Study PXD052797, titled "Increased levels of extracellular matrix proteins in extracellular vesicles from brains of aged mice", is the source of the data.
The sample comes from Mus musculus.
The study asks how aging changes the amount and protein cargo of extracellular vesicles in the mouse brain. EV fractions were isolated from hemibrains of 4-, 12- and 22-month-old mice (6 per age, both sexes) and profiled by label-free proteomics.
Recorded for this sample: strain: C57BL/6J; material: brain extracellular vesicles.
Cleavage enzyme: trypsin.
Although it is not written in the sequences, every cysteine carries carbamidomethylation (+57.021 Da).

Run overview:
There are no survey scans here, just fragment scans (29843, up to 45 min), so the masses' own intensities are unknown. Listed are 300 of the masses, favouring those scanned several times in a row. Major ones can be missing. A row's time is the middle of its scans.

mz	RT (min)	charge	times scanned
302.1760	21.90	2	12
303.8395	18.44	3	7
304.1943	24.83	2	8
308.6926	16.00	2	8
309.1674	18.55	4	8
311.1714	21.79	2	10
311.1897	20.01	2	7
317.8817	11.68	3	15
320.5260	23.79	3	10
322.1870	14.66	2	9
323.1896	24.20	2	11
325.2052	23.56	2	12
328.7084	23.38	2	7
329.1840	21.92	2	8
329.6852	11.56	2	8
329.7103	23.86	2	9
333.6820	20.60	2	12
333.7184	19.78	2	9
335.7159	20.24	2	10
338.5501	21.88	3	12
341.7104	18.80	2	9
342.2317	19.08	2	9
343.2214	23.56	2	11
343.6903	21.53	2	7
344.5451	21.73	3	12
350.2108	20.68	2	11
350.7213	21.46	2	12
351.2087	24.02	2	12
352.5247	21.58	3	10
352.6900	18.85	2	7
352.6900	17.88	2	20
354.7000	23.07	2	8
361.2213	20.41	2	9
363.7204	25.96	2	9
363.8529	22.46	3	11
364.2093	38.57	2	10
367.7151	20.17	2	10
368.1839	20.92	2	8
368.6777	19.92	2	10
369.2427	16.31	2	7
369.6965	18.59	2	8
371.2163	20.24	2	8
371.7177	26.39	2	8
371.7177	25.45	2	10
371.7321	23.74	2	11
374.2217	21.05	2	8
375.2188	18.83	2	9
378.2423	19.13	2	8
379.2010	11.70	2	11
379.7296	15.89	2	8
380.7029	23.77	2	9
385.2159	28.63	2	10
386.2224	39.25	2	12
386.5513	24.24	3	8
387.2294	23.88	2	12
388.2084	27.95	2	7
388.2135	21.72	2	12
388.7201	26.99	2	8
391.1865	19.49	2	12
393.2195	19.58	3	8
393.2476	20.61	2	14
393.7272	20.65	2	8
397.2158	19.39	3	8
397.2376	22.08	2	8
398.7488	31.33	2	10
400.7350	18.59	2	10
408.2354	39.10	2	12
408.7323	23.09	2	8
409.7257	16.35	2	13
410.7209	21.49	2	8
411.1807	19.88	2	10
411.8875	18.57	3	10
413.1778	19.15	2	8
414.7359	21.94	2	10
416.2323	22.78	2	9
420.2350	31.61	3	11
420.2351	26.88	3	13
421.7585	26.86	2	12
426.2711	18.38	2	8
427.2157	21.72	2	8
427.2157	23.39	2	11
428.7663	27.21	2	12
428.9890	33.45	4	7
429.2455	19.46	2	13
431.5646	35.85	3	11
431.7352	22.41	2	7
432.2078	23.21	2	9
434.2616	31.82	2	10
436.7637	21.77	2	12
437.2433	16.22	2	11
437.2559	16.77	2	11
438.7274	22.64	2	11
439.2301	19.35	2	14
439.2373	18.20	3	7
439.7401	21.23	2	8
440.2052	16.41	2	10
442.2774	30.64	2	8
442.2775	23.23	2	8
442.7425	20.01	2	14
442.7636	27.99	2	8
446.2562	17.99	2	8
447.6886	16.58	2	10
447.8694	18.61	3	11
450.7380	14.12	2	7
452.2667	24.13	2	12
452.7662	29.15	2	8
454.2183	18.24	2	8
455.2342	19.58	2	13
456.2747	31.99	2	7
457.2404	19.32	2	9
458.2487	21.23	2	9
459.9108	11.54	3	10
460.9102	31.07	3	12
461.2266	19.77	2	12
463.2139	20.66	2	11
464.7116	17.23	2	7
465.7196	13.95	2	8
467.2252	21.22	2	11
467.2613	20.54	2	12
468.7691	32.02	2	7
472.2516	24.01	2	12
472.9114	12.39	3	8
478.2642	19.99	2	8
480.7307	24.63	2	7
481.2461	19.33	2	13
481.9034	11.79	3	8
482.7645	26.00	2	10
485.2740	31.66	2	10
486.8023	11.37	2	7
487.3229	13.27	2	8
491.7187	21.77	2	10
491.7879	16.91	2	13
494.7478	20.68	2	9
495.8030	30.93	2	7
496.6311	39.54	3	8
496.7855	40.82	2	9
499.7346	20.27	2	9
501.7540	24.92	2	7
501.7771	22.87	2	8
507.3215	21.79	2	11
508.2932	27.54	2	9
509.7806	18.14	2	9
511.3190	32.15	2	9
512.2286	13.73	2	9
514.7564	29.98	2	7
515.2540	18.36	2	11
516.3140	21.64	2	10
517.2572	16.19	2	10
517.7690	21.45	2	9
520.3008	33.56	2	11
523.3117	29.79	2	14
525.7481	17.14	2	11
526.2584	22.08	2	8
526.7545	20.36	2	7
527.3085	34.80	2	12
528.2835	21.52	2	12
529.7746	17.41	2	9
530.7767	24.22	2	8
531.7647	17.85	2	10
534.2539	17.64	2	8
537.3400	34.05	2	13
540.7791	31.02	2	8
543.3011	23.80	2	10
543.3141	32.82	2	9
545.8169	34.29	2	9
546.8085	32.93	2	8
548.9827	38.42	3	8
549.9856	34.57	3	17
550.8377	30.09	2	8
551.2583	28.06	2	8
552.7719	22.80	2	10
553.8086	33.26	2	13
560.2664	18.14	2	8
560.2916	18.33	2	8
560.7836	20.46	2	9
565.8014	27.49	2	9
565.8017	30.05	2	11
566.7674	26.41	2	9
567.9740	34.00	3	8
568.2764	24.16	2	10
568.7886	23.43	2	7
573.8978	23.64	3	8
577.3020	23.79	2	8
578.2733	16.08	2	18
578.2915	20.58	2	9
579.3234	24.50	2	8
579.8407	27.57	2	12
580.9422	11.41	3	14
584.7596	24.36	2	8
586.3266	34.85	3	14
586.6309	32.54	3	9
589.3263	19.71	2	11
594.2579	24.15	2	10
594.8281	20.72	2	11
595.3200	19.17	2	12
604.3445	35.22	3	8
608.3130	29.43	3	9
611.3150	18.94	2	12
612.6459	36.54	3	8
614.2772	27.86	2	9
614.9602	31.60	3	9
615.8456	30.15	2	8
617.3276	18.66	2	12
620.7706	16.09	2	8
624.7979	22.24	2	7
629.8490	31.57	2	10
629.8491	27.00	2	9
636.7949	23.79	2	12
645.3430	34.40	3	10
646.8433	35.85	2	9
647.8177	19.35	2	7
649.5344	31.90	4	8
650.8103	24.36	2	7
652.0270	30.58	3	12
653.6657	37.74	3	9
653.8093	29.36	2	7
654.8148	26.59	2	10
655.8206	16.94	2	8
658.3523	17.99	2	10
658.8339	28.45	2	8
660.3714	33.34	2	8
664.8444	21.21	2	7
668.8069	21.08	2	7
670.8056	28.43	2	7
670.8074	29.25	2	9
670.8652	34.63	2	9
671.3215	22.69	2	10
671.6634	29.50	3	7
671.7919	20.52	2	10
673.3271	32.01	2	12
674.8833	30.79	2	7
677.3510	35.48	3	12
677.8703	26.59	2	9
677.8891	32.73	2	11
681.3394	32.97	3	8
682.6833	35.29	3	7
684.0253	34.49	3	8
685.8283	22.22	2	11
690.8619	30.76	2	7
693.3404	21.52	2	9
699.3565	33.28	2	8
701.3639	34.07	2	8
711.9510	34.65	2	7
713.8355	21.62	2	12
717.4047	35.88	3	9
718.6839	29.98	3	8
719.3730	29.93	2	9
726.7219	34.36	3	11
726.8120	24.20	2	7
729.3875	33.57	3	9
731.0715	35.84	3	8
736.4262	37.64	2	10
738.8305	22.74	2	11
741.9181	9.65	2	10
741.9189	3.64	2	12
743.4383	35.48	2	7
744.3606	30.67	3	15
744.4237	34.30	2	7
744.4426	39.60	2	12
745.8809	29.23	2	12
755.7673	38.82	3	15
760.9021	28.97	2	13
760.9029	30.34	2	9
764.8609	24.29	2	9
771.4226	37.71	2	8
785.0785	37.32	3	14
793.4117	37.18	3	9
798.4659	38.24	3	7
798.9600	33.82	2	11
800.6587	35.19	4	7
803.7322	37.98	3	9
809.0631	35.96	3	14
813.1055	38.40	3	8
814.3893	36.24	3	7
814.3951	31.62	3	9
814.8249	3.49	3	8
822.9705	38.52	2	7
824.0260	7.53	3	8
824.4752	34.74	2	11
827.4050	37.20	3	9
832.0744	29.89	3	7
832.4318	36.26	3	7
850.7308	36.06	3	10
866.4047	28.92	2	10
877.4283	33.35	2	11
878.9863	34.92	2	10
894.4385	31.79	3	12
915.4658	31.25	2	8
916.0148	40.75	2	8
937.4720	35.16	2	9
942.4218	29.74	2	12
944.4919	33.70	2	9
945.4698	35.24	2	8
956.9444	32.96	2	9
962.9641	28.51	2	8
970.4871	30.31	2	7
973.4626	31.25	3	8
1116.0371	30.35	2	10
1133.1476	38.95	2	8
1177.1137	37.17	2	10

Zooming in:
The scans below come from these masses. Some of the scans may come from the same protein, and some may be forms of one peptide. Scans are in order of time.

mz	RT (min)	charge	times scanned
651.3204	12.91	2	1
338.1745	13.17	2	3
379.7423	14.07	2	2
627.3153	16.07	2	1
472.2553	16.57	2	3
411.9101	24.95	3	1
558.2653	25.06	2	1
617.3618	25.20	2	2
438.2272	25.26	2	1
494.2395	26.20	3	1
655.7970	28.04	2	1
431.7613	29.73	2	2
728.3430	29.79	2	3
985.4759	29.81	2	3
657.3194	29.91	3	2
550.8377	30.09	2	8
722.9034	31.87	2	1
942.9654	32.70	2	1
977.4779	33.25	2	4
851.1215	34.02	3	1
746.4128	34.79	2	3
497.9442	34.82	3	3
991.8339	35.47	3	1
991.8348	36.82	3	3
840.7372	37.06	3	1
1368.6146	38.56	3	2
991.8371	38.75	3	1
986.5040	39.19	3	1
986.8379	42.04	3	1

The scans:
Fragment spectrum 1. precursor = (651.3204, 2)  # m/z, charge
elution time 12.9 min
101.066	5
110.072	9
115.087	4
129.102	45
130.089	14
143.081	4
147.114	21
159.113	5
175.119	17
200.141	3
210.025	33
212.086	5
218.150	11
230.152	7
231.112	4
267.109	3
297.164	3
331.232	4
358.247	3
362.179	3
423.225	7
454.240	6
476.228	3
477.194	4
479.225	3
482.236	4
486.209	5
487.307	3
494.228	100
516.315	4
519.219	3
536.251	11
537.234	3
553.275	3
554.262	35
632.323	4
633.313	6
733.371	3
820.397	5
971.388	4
Fragment ions:
y1	147.114
y2	218.150
y3	331.232
y7	733.371
y8	820.397
b4	482.236
b9	971.388
b9^2	486.209
y1-H2O	129.102
y1-NH3	130.089
b9-H2O^2	477.194
a4	454.240
H immonium	110.072
Proposed peptide: KSEHSSEGELAK (strong)

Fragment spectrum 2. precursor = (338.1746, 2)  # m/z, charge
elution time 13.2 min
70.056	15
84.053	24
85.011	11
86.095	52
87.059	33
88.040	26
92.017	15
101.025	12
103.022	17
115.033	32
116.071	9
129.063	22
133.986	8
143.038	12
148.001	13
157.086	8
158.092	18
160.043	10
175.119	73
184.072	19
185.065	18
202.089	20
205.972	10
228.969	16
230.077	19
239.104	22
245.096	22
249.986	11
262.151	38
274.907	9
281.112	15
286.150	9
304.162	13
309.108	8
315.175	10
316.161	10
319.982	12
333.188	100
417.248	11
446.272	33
Fragment ions:
y1	175.119
y3	333.188
y4	446.272
b3	230.077
y1-NH3	158.092
y3-H2O	315.175
y3-NH3	316.161
L/I immonium	86.095
D immonium	88.040
Proposed peptide: GGDLGTR (moderate)

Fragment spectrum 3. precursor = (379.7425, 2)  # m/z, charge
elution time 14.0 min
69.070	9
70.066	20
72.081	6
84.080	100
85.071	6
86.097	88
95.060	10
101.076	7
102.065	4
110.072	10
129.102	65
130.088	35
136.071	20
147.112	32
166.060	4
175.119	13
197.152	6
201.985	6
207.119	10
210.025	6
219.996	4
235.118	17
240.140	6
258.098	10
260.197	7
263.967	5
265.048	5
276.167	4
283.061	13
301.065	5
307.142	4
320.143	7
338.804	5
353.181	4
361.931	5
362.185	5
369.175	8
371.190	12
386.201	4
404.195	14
Fragment ions:
y1	147.112
y2	260.197
b4	386.201
y1-H2O	129.102
y1-NH3	130.088
b4-NH3	369.175
K-NH3 immonium	84.080
L/I immonium	86.097
Proposed peptide: TLGNILK (weak) / KGIEALK (very weak) / AEGKIIK (very weak)
Different peptides fit this precursor.

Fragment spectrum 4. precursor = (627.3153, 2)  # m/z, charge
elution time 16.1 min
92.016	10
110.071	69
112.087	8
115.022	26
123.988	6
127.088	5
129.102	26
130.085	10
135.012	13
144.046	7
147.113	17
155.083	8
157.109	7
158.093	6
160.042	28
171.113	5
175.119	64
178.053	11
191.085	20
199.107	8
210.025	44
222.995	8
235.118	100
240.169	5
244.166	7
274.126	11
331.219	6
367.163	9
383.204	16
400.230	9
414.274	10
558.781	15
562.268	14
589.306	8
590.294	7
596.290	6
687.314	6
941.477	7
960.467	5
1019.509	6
Fragment ions:
y1	175.119
y2	331.219
y4	589.306
y8	1019.509
y9^2	558.781
b2	235.118
y1-H2O	157.109
y1-NH3	158.093
PT-CO internal	171.113
PT internal	199.107
H immonium	110.071
R-NH3 immonium	112.087
Proposed peptide: HPTITDEERR (very strong)

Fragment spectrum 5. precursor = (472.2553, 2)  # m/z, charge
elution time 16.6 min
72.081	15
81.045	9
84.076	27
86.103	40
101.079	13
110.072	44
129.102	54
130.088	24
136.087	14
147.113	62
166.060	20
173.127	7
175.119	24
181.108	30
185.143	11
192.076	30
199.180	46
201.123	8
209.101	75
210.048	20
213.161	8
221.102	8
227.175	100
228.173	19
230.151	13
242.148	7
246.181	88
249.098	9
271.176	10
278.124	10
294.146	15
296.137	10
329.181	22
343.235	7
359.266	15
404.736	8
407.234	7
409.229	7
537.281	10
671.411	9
Fragment ions:
y1	147.113
y2	294.146
y3	407.234
b2	209.101
b3	296.137
b5	537.281
y1-H2O	129.102
y1-NH3	130.088
y2-CH4SO	230.151
y3-CH4SO	343.235
y6-CH4SO	671.411
b3-H2O	278.124
a2	181.108
SIQ internal	329.181
H immonium	110.072
Proposed peptide: AHSIQIM(ox)K (very strong)

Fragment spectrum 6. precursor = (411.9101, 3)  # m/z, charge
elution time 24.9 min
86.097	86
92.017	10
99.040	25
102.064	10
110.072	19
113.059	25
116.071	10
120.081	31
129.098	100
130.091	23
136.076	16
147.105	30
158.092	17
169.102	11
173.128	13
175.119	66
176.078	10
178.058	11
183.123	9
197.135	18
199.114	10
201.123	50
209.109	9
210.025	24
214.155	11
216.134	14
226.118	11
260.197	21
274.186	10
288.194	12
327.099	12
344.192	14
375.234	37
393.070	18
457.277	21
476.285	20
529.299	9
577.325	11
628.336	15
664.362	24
Fragment ions:
y1	175.119
y2	274.186
y3	375.234
y4	476.285
y5	577.325
y6	664.362
b2	216.134
b3	344.192
b4	457.277
y1-NH3	158.092
L/I immonium	86.097
Proposed peptide: SKQILSTTTVR (very strong)

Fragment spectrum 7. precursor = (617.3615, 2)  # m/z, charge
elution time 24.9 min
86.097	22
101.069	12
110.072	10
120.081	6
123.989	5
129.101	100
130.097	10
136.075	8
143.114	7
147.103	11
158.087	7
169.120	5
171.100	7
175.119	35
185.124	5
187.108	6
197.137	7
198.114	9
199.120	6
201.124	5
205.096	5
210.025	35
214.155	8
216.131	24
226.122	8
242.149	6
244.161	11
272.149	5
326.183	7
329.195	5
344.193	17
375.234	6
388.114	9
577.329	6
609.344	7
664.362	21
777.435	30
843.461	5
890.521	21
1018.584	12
Same neutral mass as scan 6, at another charge and at about the same time. The peaks in common include scan 6's b2, b3, y1, y3, y5 and y6.
Fragment ions:
y1	175.119
y3	375.234
y5	577.329
y6	664.362
y7	777.435
y8	890.521
y9	1018.584
b2	216.131
b3	344.193
b6^2	329.195
b3-H2O	326.183
L/I immonium	86.097
Proposed peptide: SKQILSTTTVR (very strong)

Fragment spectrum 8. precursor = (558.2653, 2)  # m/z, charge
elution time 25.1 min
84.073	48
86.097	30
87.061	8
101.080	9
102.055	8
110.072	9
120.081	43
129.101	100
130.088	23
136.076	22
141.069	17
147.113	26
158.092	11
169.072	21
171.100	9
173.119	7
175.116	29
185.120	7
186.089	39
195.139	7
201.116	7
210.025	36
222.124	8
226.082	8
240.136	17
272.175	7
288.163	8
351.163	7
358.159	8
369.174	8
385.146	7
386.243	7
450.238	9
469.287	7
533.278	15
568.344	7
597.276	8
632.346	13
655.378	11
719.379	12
Fragment ions:
y1	147.113
y4	450.238
y5	597.276
b2	186.089
y1-H2O	129.101
y1-NH3	130.088
y4-CH4SO	386.243
y5-CH4SO	533.278
y6-CH4SO	632.346
y7-CH4SO	719.379
a2	158.092
F immonium	120.081
Proposed peptide: ANFSVM(ox)GM(ox)VK (strong)

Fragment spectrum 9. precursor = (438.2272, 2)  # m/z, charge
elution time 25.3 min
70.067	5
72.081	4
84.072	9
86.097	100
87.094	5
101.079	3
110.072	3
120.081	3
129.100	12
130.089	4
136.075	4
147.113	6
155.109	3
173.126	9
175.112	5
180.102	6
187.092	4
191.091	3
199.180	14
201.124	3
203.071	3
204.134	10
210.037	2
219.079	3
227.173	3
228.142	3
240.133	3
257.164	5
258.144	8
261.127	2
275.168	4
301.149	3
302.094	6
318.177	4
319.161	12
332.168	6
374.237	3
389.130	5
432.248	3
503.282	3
Fragment ions:
y1	147.113
y2	204.134
y4	432.248
y5	503.282
b2	258.144
b2-H2O	240.133
V immonium	72.081
Proposed peptide: KEDAEVGK (strong)

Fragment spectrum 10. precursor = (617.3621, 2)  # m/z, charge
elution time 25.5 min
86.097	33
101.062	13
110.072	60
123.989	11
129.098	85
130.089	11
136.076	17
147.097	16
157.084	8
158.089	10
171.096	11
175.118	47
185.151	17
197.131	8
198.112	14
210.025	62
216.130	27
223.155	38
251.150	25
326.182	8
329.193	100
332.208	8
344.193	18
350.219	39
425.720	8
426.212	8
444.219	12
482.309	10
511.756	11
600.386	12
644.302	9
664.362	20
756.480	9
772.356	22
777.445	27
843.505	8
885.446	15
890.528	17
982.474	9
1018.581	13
The same neutral mass as scan 6, at another charge. Recurring here: scan 6's b2, b3, y1 and y6.
Fragment ions:
y1	175.118
y6	664.362
y7	777.445
y8	890.528
y9	1018.581
b2	216.130
b3	344.193
y1-NH3	158.089
b3-H2O	326.182
L/I immonium	86.097
Proposed peptide: SKQILSTTTVR (very strong)

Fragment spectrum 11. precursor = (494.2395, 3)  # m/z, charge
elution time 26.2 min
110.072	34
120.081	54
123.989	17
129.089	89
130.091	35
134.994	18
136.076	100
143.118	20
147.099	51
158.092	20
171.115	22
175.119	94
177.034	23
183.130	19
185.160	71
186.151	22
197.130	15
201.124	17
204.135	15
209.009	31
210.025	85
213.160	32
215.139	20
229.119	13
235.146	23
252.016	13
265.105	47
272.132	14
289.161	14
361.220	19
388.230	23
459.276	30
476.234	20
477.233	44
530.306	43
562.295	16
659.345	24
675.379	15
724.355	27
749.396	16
Fragment ions:
y1	175.119
y2	289.161
y3	388.230
y5	530.306
y6	659.345
y1-NH3	158.092
y2-NH3	272.132
Y immonium	136.076
Proposed peptide: QNYSTEVEAAVNR (very strong)

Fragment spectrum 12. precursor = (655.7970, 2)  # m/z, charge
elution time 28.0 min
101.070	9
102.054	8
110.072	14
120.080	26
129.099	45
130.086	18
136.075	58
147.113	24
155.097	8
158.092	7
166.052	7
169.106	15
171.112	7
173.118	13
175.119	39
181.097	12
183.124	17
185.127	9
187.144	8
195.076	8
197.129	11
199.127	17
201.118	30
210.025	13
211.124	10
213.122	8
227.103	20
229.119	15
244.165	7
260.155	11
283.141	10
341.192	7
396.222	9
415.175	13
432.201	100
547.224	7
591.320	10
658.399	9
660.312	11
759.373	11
Fragment ions:
y1	175.119
y3	432.201
y4	547.224
y5	660.312
y6	759.373
b2	229.119
y1-NH3	158.092
y3-NH3	415.175
Y immonium	136.075
Proposed peptide: IDYCVLDPCR (very strong)

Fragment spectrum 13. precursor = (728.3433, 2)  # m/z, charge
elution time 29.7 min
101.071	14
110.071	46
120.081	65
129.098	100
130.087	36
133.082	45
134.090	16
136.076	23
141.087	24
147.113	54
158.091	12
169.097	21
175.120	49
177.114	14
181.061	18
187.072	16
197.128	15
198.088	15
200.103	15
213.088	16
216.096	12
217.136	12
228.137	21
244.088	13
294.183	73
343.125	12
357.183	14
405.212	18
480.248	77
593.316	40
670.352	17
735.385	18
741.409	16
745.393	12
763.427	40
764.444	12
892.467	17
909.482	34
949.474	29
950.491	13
Fragment ions:
y1	147.113
y2	294.183
y4	480.248
y7	763.427
y8	892.467
y1-NH3	130.087
y3-H2O	405.212
b4-NH3	343.125
F immonium	120.081
Proposed peptide: SGTNM(ox)GEGLLGEFK (strong)

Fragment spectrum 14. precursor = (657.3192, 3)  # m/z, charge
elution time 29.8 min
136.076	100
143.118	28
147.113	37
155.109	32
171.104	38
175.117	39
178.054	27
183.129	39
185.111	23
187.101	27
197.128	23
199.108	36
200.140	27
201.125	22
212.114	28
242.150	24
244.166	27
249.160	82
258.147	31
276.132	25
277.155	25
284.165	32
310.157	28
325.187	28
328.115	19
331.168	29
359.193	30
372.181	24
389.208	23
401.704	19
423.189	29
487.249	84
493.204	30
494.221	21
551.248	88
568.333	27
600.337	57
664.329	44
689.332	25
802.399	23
Fragment ions:
y1	147.113
y3	423.189
y4	494.221
y5	551.248
y5^2	276.132
y6	664.329
y7^2	389.208
b2	277.155
y2-H2O	258.147
y3-CH4SO	359.193
y5-CH4SO	487.249
y6-CH4SO	600.337
a2	249.160
LGA internal	242.150
Y immonium	136.076
Proposed peptide: YIEESIGESANLLGAM(ox)EK (strong)

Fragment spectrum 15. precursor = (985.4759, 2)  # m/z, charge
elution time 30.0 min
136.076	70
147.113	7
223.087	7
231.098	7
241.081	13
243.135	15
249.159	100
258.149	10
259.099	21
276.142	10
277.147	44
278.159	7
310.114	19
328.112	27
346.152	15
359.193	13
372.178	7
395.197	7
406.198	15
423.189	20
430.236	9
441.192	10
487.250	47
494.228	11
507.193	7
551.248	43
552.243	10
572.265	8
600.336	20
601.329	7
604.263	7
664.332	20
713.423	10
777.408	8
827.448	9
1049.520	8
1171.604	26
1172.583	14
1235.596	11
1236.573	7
Same neutral mass as scan 14, in a different charge state and at about the same time. The peaks in common include scan 14's y1, y3, y4, y5 and y6.
Fragment ions:
y1	147.113
y3	423.189
y4	494.228
y5	551.248
y6	664.332
y7	777.408
y10	1049.520
y12	1235.596
b3	406.198
y2-H2O	258.149
y3-CH4SO	359.193
y5-CH4SO	487.250
y6-CH4SO	600.336
b5-H2O	604.263
a2	249.159
IE internal	243.135
IEE internal	372.178
Y immonium	136.076
Proposed peptide: YIEESIGESANLLGAM(ox)EK (very strong)

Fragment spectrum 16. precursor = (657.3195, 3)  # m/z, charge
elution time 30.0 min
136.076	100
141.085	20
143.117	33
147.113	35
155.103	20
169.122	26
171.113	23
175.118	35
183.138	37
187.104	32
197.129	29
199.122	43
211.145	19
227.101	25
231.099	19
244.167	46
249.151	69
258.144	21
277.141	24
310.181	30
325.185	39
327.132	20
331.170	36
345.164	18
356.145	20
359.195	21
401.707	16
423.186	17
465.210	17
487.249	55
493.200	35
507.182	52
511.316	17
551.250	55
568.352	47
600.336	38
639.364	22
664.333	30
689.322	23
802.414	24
Same neutral mass as scan 15, in a different charge state and at about the same time. Recurring here: scan 15's y1, y3, y5 and y6.
Fragment ions:
y1	147.113
y3	423.186
y5	551.250
y6	664.333
y2-H2O	258.144
y3-CH4SO	359.195
y5-CH4SO	487.249
y6-CH4SO	600.336
Y immonium	136.076
Proposed peptide: YIEESIGESANLLGAM(ox)EK (weak)

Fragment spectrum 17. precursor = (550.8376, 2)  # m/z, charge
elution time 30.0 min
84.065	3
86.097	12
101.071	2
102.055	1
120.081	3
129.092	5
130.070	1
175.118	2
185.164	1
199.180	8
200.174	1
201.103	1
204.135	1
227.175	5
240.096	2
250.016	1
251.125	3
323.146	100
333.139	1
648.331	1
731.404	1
Fragment ions:
y2	204.135
y7	648.331
b2	227.175
a2	199.180
L/I immonium	86.097
Proposed peptide: ILIIGNSSVGK (weak) / LLIIGNSSVGK (very weak) / LLLIGNSSVGK (very weak)
Mass alone cannot separate the I and L versions.

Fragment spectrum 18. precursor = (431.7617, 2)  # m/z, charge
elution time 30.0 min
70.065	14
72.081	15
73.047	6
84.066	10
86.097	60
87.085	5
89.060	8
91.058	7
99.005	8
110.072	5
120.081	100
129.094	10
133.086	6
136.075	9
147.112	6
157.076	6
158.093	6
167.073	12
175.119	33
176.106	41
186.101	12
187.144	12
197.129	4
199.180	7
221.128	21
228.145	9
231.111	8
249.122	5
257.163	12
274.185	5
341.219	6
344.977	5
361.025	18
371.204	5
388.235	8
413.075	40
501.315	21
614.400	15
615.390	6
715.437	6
Fragment ions:
y1	175.119
y2	274.185
y3	388.235
y4	501.315
y5	614.400
y6	715.437
b2	249.122
y1-NH3	158.093
y2-NH3	257.163
y3-NH3	371.204
b2-H2O	231.111
a2	221.128
ILN internal	341.219
V immonium	72.081
L/I immonium	86.097
F immonium	120.081
Proposed peptide: FTILNVR (very strong)

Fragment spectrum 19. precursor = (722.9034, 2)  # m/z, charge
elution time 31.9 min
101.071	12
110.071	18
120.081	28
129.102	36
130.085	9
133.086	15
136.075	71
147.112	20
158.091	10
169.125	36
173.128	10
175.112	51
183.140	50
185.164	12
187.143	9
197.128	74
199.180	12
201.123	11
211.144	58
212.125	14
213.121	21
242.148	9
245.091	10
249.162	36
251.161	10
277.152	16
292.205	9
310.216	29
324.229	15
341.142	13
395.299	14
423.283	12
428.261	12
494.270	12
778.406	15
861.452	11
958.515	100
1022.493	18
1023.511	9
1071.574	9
Fragment ions:
y6	778.406
y8	1022.493
b2	197.128
b3	310.216
y1-NH3	158.091
y7-CH4SO	861.452
y8-CH4SO	958.515
b3-H2O	292.205
Q immonium	101.071
F immonium	120.081
Proposed peptide: VPIIPM(ox)FTQNIR (strong)

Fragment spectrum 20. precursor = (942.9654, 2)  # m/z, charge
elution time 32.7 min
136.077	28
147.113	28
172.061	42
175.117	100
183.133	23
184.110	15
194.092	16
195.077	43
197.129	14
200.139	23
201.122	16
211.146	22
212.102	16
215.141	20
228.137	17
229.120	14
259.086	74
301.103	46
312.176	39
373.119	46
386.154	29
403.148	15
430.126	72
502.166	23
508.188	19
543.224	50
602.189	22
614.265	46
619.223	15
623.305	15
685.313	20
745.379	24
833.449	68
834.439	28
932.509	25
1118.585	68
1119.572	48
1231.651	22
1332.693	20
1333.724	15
Fragment ions:
y1	175.117
y5	623.305
y7	833.449
y8	932.509
y10	1118.585
y11	1231.651
y12	1332.693
b2-CH4SO	212.102
b3-NH3	373.119
Y immonium	136.077
Proposed peptide: QM(ox)NYTIGEVPISFVDR (strong)

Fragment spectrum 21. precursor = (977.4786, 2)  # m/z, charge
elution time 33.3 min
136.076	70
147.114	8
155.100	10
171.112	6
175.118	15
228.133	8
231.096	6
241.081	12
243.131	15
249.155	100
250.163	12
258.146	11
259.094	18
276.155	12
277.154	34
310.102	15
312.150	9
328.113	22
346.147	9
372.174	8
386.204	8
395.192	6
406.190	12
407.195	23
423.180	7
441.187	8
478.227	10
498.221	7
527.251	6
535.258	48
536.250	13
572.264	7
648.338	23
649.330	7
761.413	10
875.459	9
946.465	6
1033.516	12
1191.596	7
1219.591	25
Compared with scan 14, the neutral mass is about 15.99 Da lighter. Shared peaks include scan 14's b2 and y1. Shifted by that mass: that scan's y3 to 407.195, y4 to 478.227, y5 to 535.258, y6 to 648.338.
Fragment ions:
y1	147.114
y2	276.155
y3	407.195
y4	478.227
y5	535.258
y6	648.338
y7	761.413
y8	875.459
y10	1033.516
y12	1219.591
b2	277.154
b3	406.190
y2-H2O	258.146
a2	249.155
IG internal	171.112
NL internal	228.133
EE-CO internal	231.096
EE-H2O internal	241.081
IE internal	243.131
EE internal	259.094
IEE internal	372.174
SANL internal	386.204
Y immonium	136.076
Proposed peptide: YIEESIGESANLLGAMEK (very strong)

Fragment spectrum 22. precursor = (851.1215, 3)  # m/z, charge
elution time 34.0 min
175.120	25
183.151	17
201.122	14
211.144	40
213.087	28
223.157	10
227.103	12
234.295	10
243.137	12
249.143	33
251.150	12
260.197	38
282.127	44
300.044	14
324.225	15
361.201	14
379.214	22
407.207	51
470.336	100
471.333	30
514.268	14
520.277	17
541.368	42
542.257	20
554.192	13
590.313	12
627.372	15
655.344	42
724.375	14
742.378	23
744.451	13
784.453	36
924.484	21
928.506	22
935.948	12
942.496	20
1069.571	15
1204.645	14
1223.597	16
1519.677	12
Fragment ions:
y2	260.197
y4	470.336
y5	541.368
y10	1069.571
b4	542.257
b5	655.344
b6	742.378
b8	942.496
b9^2	520.277
y11-H2O^2	590.313
b6-H2O	724.375
b8-H2O	924.484
b11-H2O	1223.597
a4	514.268
PLL internal	324.225
Proposed peptide: YIQHISLSPDSIQNDEAVAPLLK (strong)

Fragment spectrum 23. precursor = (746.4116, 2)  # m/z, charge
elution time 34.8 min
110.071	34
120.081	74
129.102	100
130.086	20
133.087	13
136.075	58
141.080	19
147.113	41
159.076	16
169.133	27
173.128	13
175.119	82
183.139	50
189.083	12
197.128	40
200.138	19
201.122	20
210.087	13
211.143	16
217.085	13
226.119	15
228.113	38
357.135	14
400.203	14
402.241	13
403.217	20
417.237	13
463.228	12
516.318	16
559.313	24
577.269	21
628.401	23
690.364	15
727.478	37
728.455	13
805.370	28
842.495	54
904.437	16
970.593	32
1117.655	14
Fragment ions:
y1	175.119
y3	402.241
y5	628.401
y6	727.478
y7	842.495
y8	970.593
y9	1117.655
b2	159.076
b4-H2O	357.135
F immonium	120.081
Proposed peptide: ASSEFKDVLLNLR (very strong)

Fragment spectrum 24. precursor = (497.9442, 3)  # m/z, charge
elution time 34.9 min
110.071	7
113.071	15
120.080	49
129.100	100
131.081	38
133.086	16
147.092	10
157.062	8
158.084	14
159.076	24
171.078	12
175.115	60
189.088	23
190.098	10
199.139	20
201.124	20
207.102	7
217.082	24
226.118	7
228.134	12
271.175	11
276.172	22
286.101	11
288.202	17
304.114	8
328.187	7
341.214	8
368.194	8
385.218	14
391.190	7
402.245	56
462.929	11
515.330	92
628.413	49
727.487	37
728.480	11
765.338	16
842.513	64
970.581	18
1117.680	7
Same neutral mass as scan 23, at another charge and at about the same time. Recurring here: that scan's b2, y1, y3, y5, y6, y7 and y9.
Fragment ions:
y1	175.115
y2	288.202
y3	402.245
y4	515.330
y5	628.413
y6	727.487
y7	842.513
y9	1117.680
b2	159.076
b7	765.338
y2-NH3	271.175
y3-NH3	385.218
a2	131.081
SE-CO internal	189.088
SE internal	217.082
LN internal	228.134
FK internal	276.172
SSE-H2O internal	286.101
SSE internal	304.114
DVL internal	328.187
F immonium	120.080
Proposed peptide: ASSEFKDVLLNLR (very strong)

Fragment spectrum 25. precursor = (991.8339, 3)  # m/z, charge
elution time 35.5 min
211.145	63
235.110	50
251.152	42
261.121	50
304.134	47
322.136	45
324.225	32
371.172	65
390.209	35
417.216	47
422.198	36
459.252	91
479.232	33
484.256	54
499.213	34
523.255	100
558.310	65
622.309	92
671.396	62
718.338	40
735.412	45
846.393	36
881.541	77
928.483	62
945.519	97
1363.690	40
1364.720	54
Fragment ions:
y5	523.255
y7	735.412
b2	235.110
b3	322.136
y9-CH4SO	881.541
b3-H2O	304.134
b4-H2O	417.216
PII internal	324.225
CPI internal	371.172
CPII internal	484.256
Proposed peptide: YASILMGISDGVGTLSGM(ox)VCPIIVGAM(ox)TK (very weak) / YASILM(ox)GISDGVGTLSGMVCPIIVGAM(ox)TK (very weak)
Positional isomers that this scan does not fully resolve.

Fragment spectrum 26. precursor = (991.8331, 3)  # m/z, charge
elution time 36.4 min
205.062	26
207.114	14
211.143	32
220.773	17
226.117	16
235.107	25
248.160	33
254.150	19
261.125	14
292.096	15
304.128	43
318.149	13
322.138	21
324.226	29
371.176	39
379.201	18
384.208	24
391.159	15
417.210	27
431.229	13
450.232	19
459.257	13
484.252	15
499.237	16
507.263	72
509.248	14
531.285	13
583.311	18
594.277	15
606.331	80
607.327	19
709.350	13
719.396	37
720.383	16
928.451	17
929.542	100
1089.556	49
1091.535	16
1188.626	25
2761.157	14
Fragment ions:
y2	248.160
y3	379.201
y4	450.232
y5	507.263
y6	606.331
y9	929.542
y11	1188.626
b2	235.107
b3	322.138
b3-H2O	304.128
b4-H2O	417.210
a2	207.114
M(ox)G internal	205.062
PI internal	211.143
LM(ox) internal	261.125
SGM(ox) internal	292.096
LM(ox)G internal	318.149
PII internal	324.226
CPI internal	371.176
ILM(ox)G internal	431.229
Proposed peptide: YASILM(ox)GISDGVGTLSGM(ox)VCPIIVGAMTK (strong)

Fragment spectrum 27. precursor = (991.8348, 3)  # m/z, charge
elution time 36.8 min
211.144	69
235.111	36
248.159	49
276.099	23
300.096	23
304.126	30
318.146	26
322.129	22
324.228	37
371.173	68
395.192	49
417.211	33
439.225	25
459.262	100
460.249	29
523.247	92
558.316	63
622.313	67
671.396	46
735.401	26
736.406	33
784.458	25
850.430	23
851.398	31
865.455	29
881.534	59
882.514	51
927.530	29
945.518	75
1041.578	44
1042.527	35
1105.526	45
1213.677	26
Fragment ions:
y2	248.159
y3	395.192
y5	523.247
y6	622.313
y7	735.401
y9	945.518
b2	235.111
b8	865.455
y6-CH4SO	558.316
y9-CH4SO	881.534
y9-H2O	927.530
b3-H2O	304.126
b4-H2O	417.211
SGM internal	276.099
LM(ox)G internal	318.146
PII internal	324.228
CPI internal	371.173
Proposed peptide: YASILM(ox)GISDGVGTLSGMVCPIIVGAM(ox)TK (moderate) / YASILMGISDGVGTLSGM(ox)VCPIIVGAM(ox)TK (very weak)
Positional isomers that this scan does not fully resolve.

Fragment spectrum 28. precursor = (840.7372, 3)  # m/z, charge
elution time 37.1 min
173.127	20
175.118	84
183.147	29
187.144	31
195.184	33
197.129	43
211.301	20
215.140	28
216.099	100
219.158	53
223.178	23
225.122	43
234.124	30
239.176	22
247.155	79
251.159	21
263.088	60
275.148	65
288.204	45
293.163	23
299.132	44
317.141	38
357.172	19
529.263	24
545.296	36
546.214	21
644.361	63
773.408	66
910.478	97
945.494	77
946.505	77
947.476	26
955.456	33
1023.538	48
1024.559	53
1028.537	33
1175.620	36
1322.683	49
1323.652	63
Fragment ions:
y1	175.118
y2	288.204
y4	545.296
y5	644.361
y6	773.408
y7	910.478
y8	1023.538
y11	1322.683
b2	216.099
b3	317.141
b3-H2O	299.132
EVQ internal	357.172
Proposed peptide: TNTLDM(ox)QSSGFDALLHEVQEIR (strong)

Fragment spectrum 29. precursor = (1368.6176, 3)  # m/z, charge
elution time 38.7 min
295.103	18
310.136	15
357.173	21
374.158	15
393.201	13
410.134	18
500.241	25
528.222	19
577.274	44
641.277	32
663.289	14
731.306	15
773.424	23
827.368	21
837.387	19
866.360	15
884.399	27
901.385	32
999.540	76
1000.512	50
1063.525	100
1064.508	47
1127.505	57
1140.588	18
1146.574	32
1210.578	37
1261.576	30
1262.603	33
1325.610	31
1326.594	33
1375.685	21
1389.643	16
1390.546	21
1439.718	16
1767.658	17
Fragment ions: no assignments
Proposed peptide: PSPPLSNASQMGSSMSGGAGYQSGAHQGQFDHGSGSLSPSKK (very weak) / DLVDFASTSQAFGEDPSSHEKTRGEEEGSEN(deam)HAEKPGK (very weak) / DLVDFASTSQAFGEDPSSHEKTRGEEEGSENHAEKPGK selected as M+1 (very weak)

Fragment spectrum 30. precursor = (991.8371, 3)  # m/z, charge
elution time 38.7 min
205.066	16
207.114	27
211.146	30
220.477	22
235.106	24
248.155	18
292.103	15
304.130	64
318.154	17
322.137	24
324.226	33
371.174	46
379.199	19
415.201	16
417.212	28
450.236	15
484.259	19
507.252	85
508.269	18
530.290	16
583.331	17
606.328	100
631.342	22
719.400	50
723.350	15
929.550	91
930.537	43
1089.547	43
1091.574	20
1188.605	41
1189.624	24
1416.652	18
Same precursor as scan 26, but 2 min later. Shared peaks include that scan's b2, b3, y2, y3, y4, y5, y6 and y9.
Fragment ions:
y2	248.155
y3	379.199
y4	450.236
y5	507.252
y6	606.328
y7	719.400
y9	929.550
b2	235.106
b3	322.137
b3-H2O	304.130
b4-H2O	417.212
b5-H2O	530.290
b6-CH4SO	631.342
a2	207.114
PII internal	324.226
CPI internal	371.174
CPII internal	484.259
Proposed peptide: YASILM(ox)GISDGVGTLSGM(ox)VCPIIVGAMTK (strong)

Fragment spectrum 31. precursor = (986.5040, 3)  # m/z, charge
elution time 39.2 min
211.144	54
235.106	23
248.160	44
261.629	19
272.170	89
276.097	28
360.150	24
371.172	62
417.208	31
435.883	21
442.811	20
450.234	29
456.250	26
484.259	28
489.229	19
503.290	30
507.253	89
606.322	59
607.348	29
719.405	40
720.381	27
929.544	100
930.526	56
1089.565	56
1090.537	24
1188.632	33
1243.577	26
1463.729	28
Relative to scan 26, this peptide measures about 15.99 Da lighter. Recurring here: that scan's b2, y2, y4, y5, y6, y9 and y11.
Fragment ions:
y2	248.160
y4	450.234
y5	507.253
y6	606.322
y7	719.405
y9	929.544
y10	1089.565
y11	1188.632
y14	1463.729
b2	235.106
b4-H2O	417.208
PI internal	211.144
SGM internal	276.097
CPI internal	371.172
Proposed peptide: YASILM(ox)GISDGVGTLSGMVCPIIVGAMTK (strong)

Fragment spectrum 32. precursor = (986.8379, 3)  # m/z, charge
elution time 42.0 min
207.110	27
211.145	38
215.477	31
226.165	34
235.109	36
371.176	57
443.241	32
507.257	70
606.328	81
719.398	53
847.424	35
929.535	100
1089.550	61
Fragment ions:
y5	507.257
y6	606.328
y7	719.398
y9	929.535
b2	235.109
b8-H2O	847.424
a2	207.110
PI internal	211.145
CPI internal	371.176
Proposed peptide: YASILM(ox)GISDGVGTLSGMVCPIIVGAMTK selected as M+1 (very weak) / YASILMGISDGVGTLSGM(ox)VCPIIVGAMTK selected as M+1 (very weak)
Positional isomers that this scan does not fully resolve.

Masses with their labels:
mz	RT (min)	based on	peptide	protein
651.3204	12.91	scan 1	KSEHSSEGELAK	Bsg
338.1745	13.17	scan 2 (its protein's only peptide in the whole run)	GGDLGTR (uncertain)	Grin2d, if the peptide is right (rests on one peptide)
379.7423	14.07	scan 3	TLGNILK (only a guess)	-
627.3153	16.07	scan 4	HPTITDEERR	Slc17a6
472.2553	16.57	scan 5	AHSIQIM(ox)K	Rpl18a
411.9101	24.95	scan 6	SKQILSTTTVR	Slc17a6
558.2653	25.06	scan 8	ANFSVM(ox)GM(ox)VK	Wfs1
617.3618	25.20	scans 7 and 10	SKQILSTTTVR	Slc17a6
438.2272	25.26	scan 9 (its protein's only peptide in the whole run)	KEDAEVGK	Potefam1 (rests on one peptide)
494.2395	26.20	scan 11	QNYSTEVEAAVNR	Ftl1
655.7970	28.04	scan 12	IDYCVLDPCR	Dner
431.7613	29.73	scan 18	FTILNVR	Ptpn9
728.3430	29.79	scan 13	SGTNM(ox)GEGLLGEFK	Dgke
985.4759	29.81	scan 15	YIEESIGESANLLGAM(ox)EK	Slc17a6
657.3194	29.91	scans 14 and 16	YIEESIGESANLLGAM(ox)EK	Slc17a6
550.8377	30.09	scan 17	ILIIGNSSVGK (I or L uncertain)	Rab3a (or a close relative)
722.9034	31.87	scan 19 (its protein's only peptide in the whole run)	VPIIPM(ox)FTQNIR	Tmem68 (rests on one peptide)
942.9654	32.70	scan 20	QM(ox)NYTIGEVPISFVDR	Dpm1
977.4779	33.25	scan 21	YIEESIGESANLLGAMEK	Slc17a6
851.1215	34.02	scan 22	YIQHISLSPDSIQNDEAVAPLLK	Baiap3
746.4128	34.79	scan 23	ASSEFKDVLLNLR	Wfs1
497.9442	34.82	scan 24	ASSEFKDVLLNLR	Wfs1
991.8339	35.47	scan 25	YASILMGISDGVGTLSGM(ox)VCPIIVGAM(ox)TK (only a guess)	Slc17a6, if the peptide is right
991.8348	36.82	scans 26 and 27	YASILM(ox)GISDGVGTLSGM(ox)VCPIIVGAMTK	Slc17a6
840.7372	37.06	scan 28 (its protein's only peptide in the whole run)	TNTLDM(ox)QSSGFDALLHEVQEIR	Tmcc1 (rests on one peptide)
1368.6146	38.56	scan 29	PSPPLSNASQMGSSMSGGAGYQSGAHQGQFDHGSGSLSPSKK (only a guess)	-
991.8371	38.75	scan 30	YASILM(ox)GISDGVGTLSGM(ox)VCPIIVGAMTK	Slc17a6
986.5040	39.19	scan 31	YASILM(ox)GISDGVGTLSGMVCPIIVGAMTK	Slc17a6
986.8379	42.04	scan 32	YASILM(ox)GISDGVGTLSGMVCPIIVGAMTK selected as M+1 (only a guess)	Slc17a6, if the peptide is right

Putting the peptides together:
- Scans 4, 6, 7, 10, 14, 15, 21, 26, 27, 30 and 31: 4 peptides of Vesicular glutamate transporter 2 (Slc17a6, Q8BLE7). These scans cover residues 271-298, 375-385 and 441-469 of its 582 residues. Scans 16, 25 and 32 may belong here too.
- Scans 8, 23 and 24: 2 peptides of Wolframin (Wfs1, P56695). These scans cover residues 618-627 and 806-818 of its 890 residues.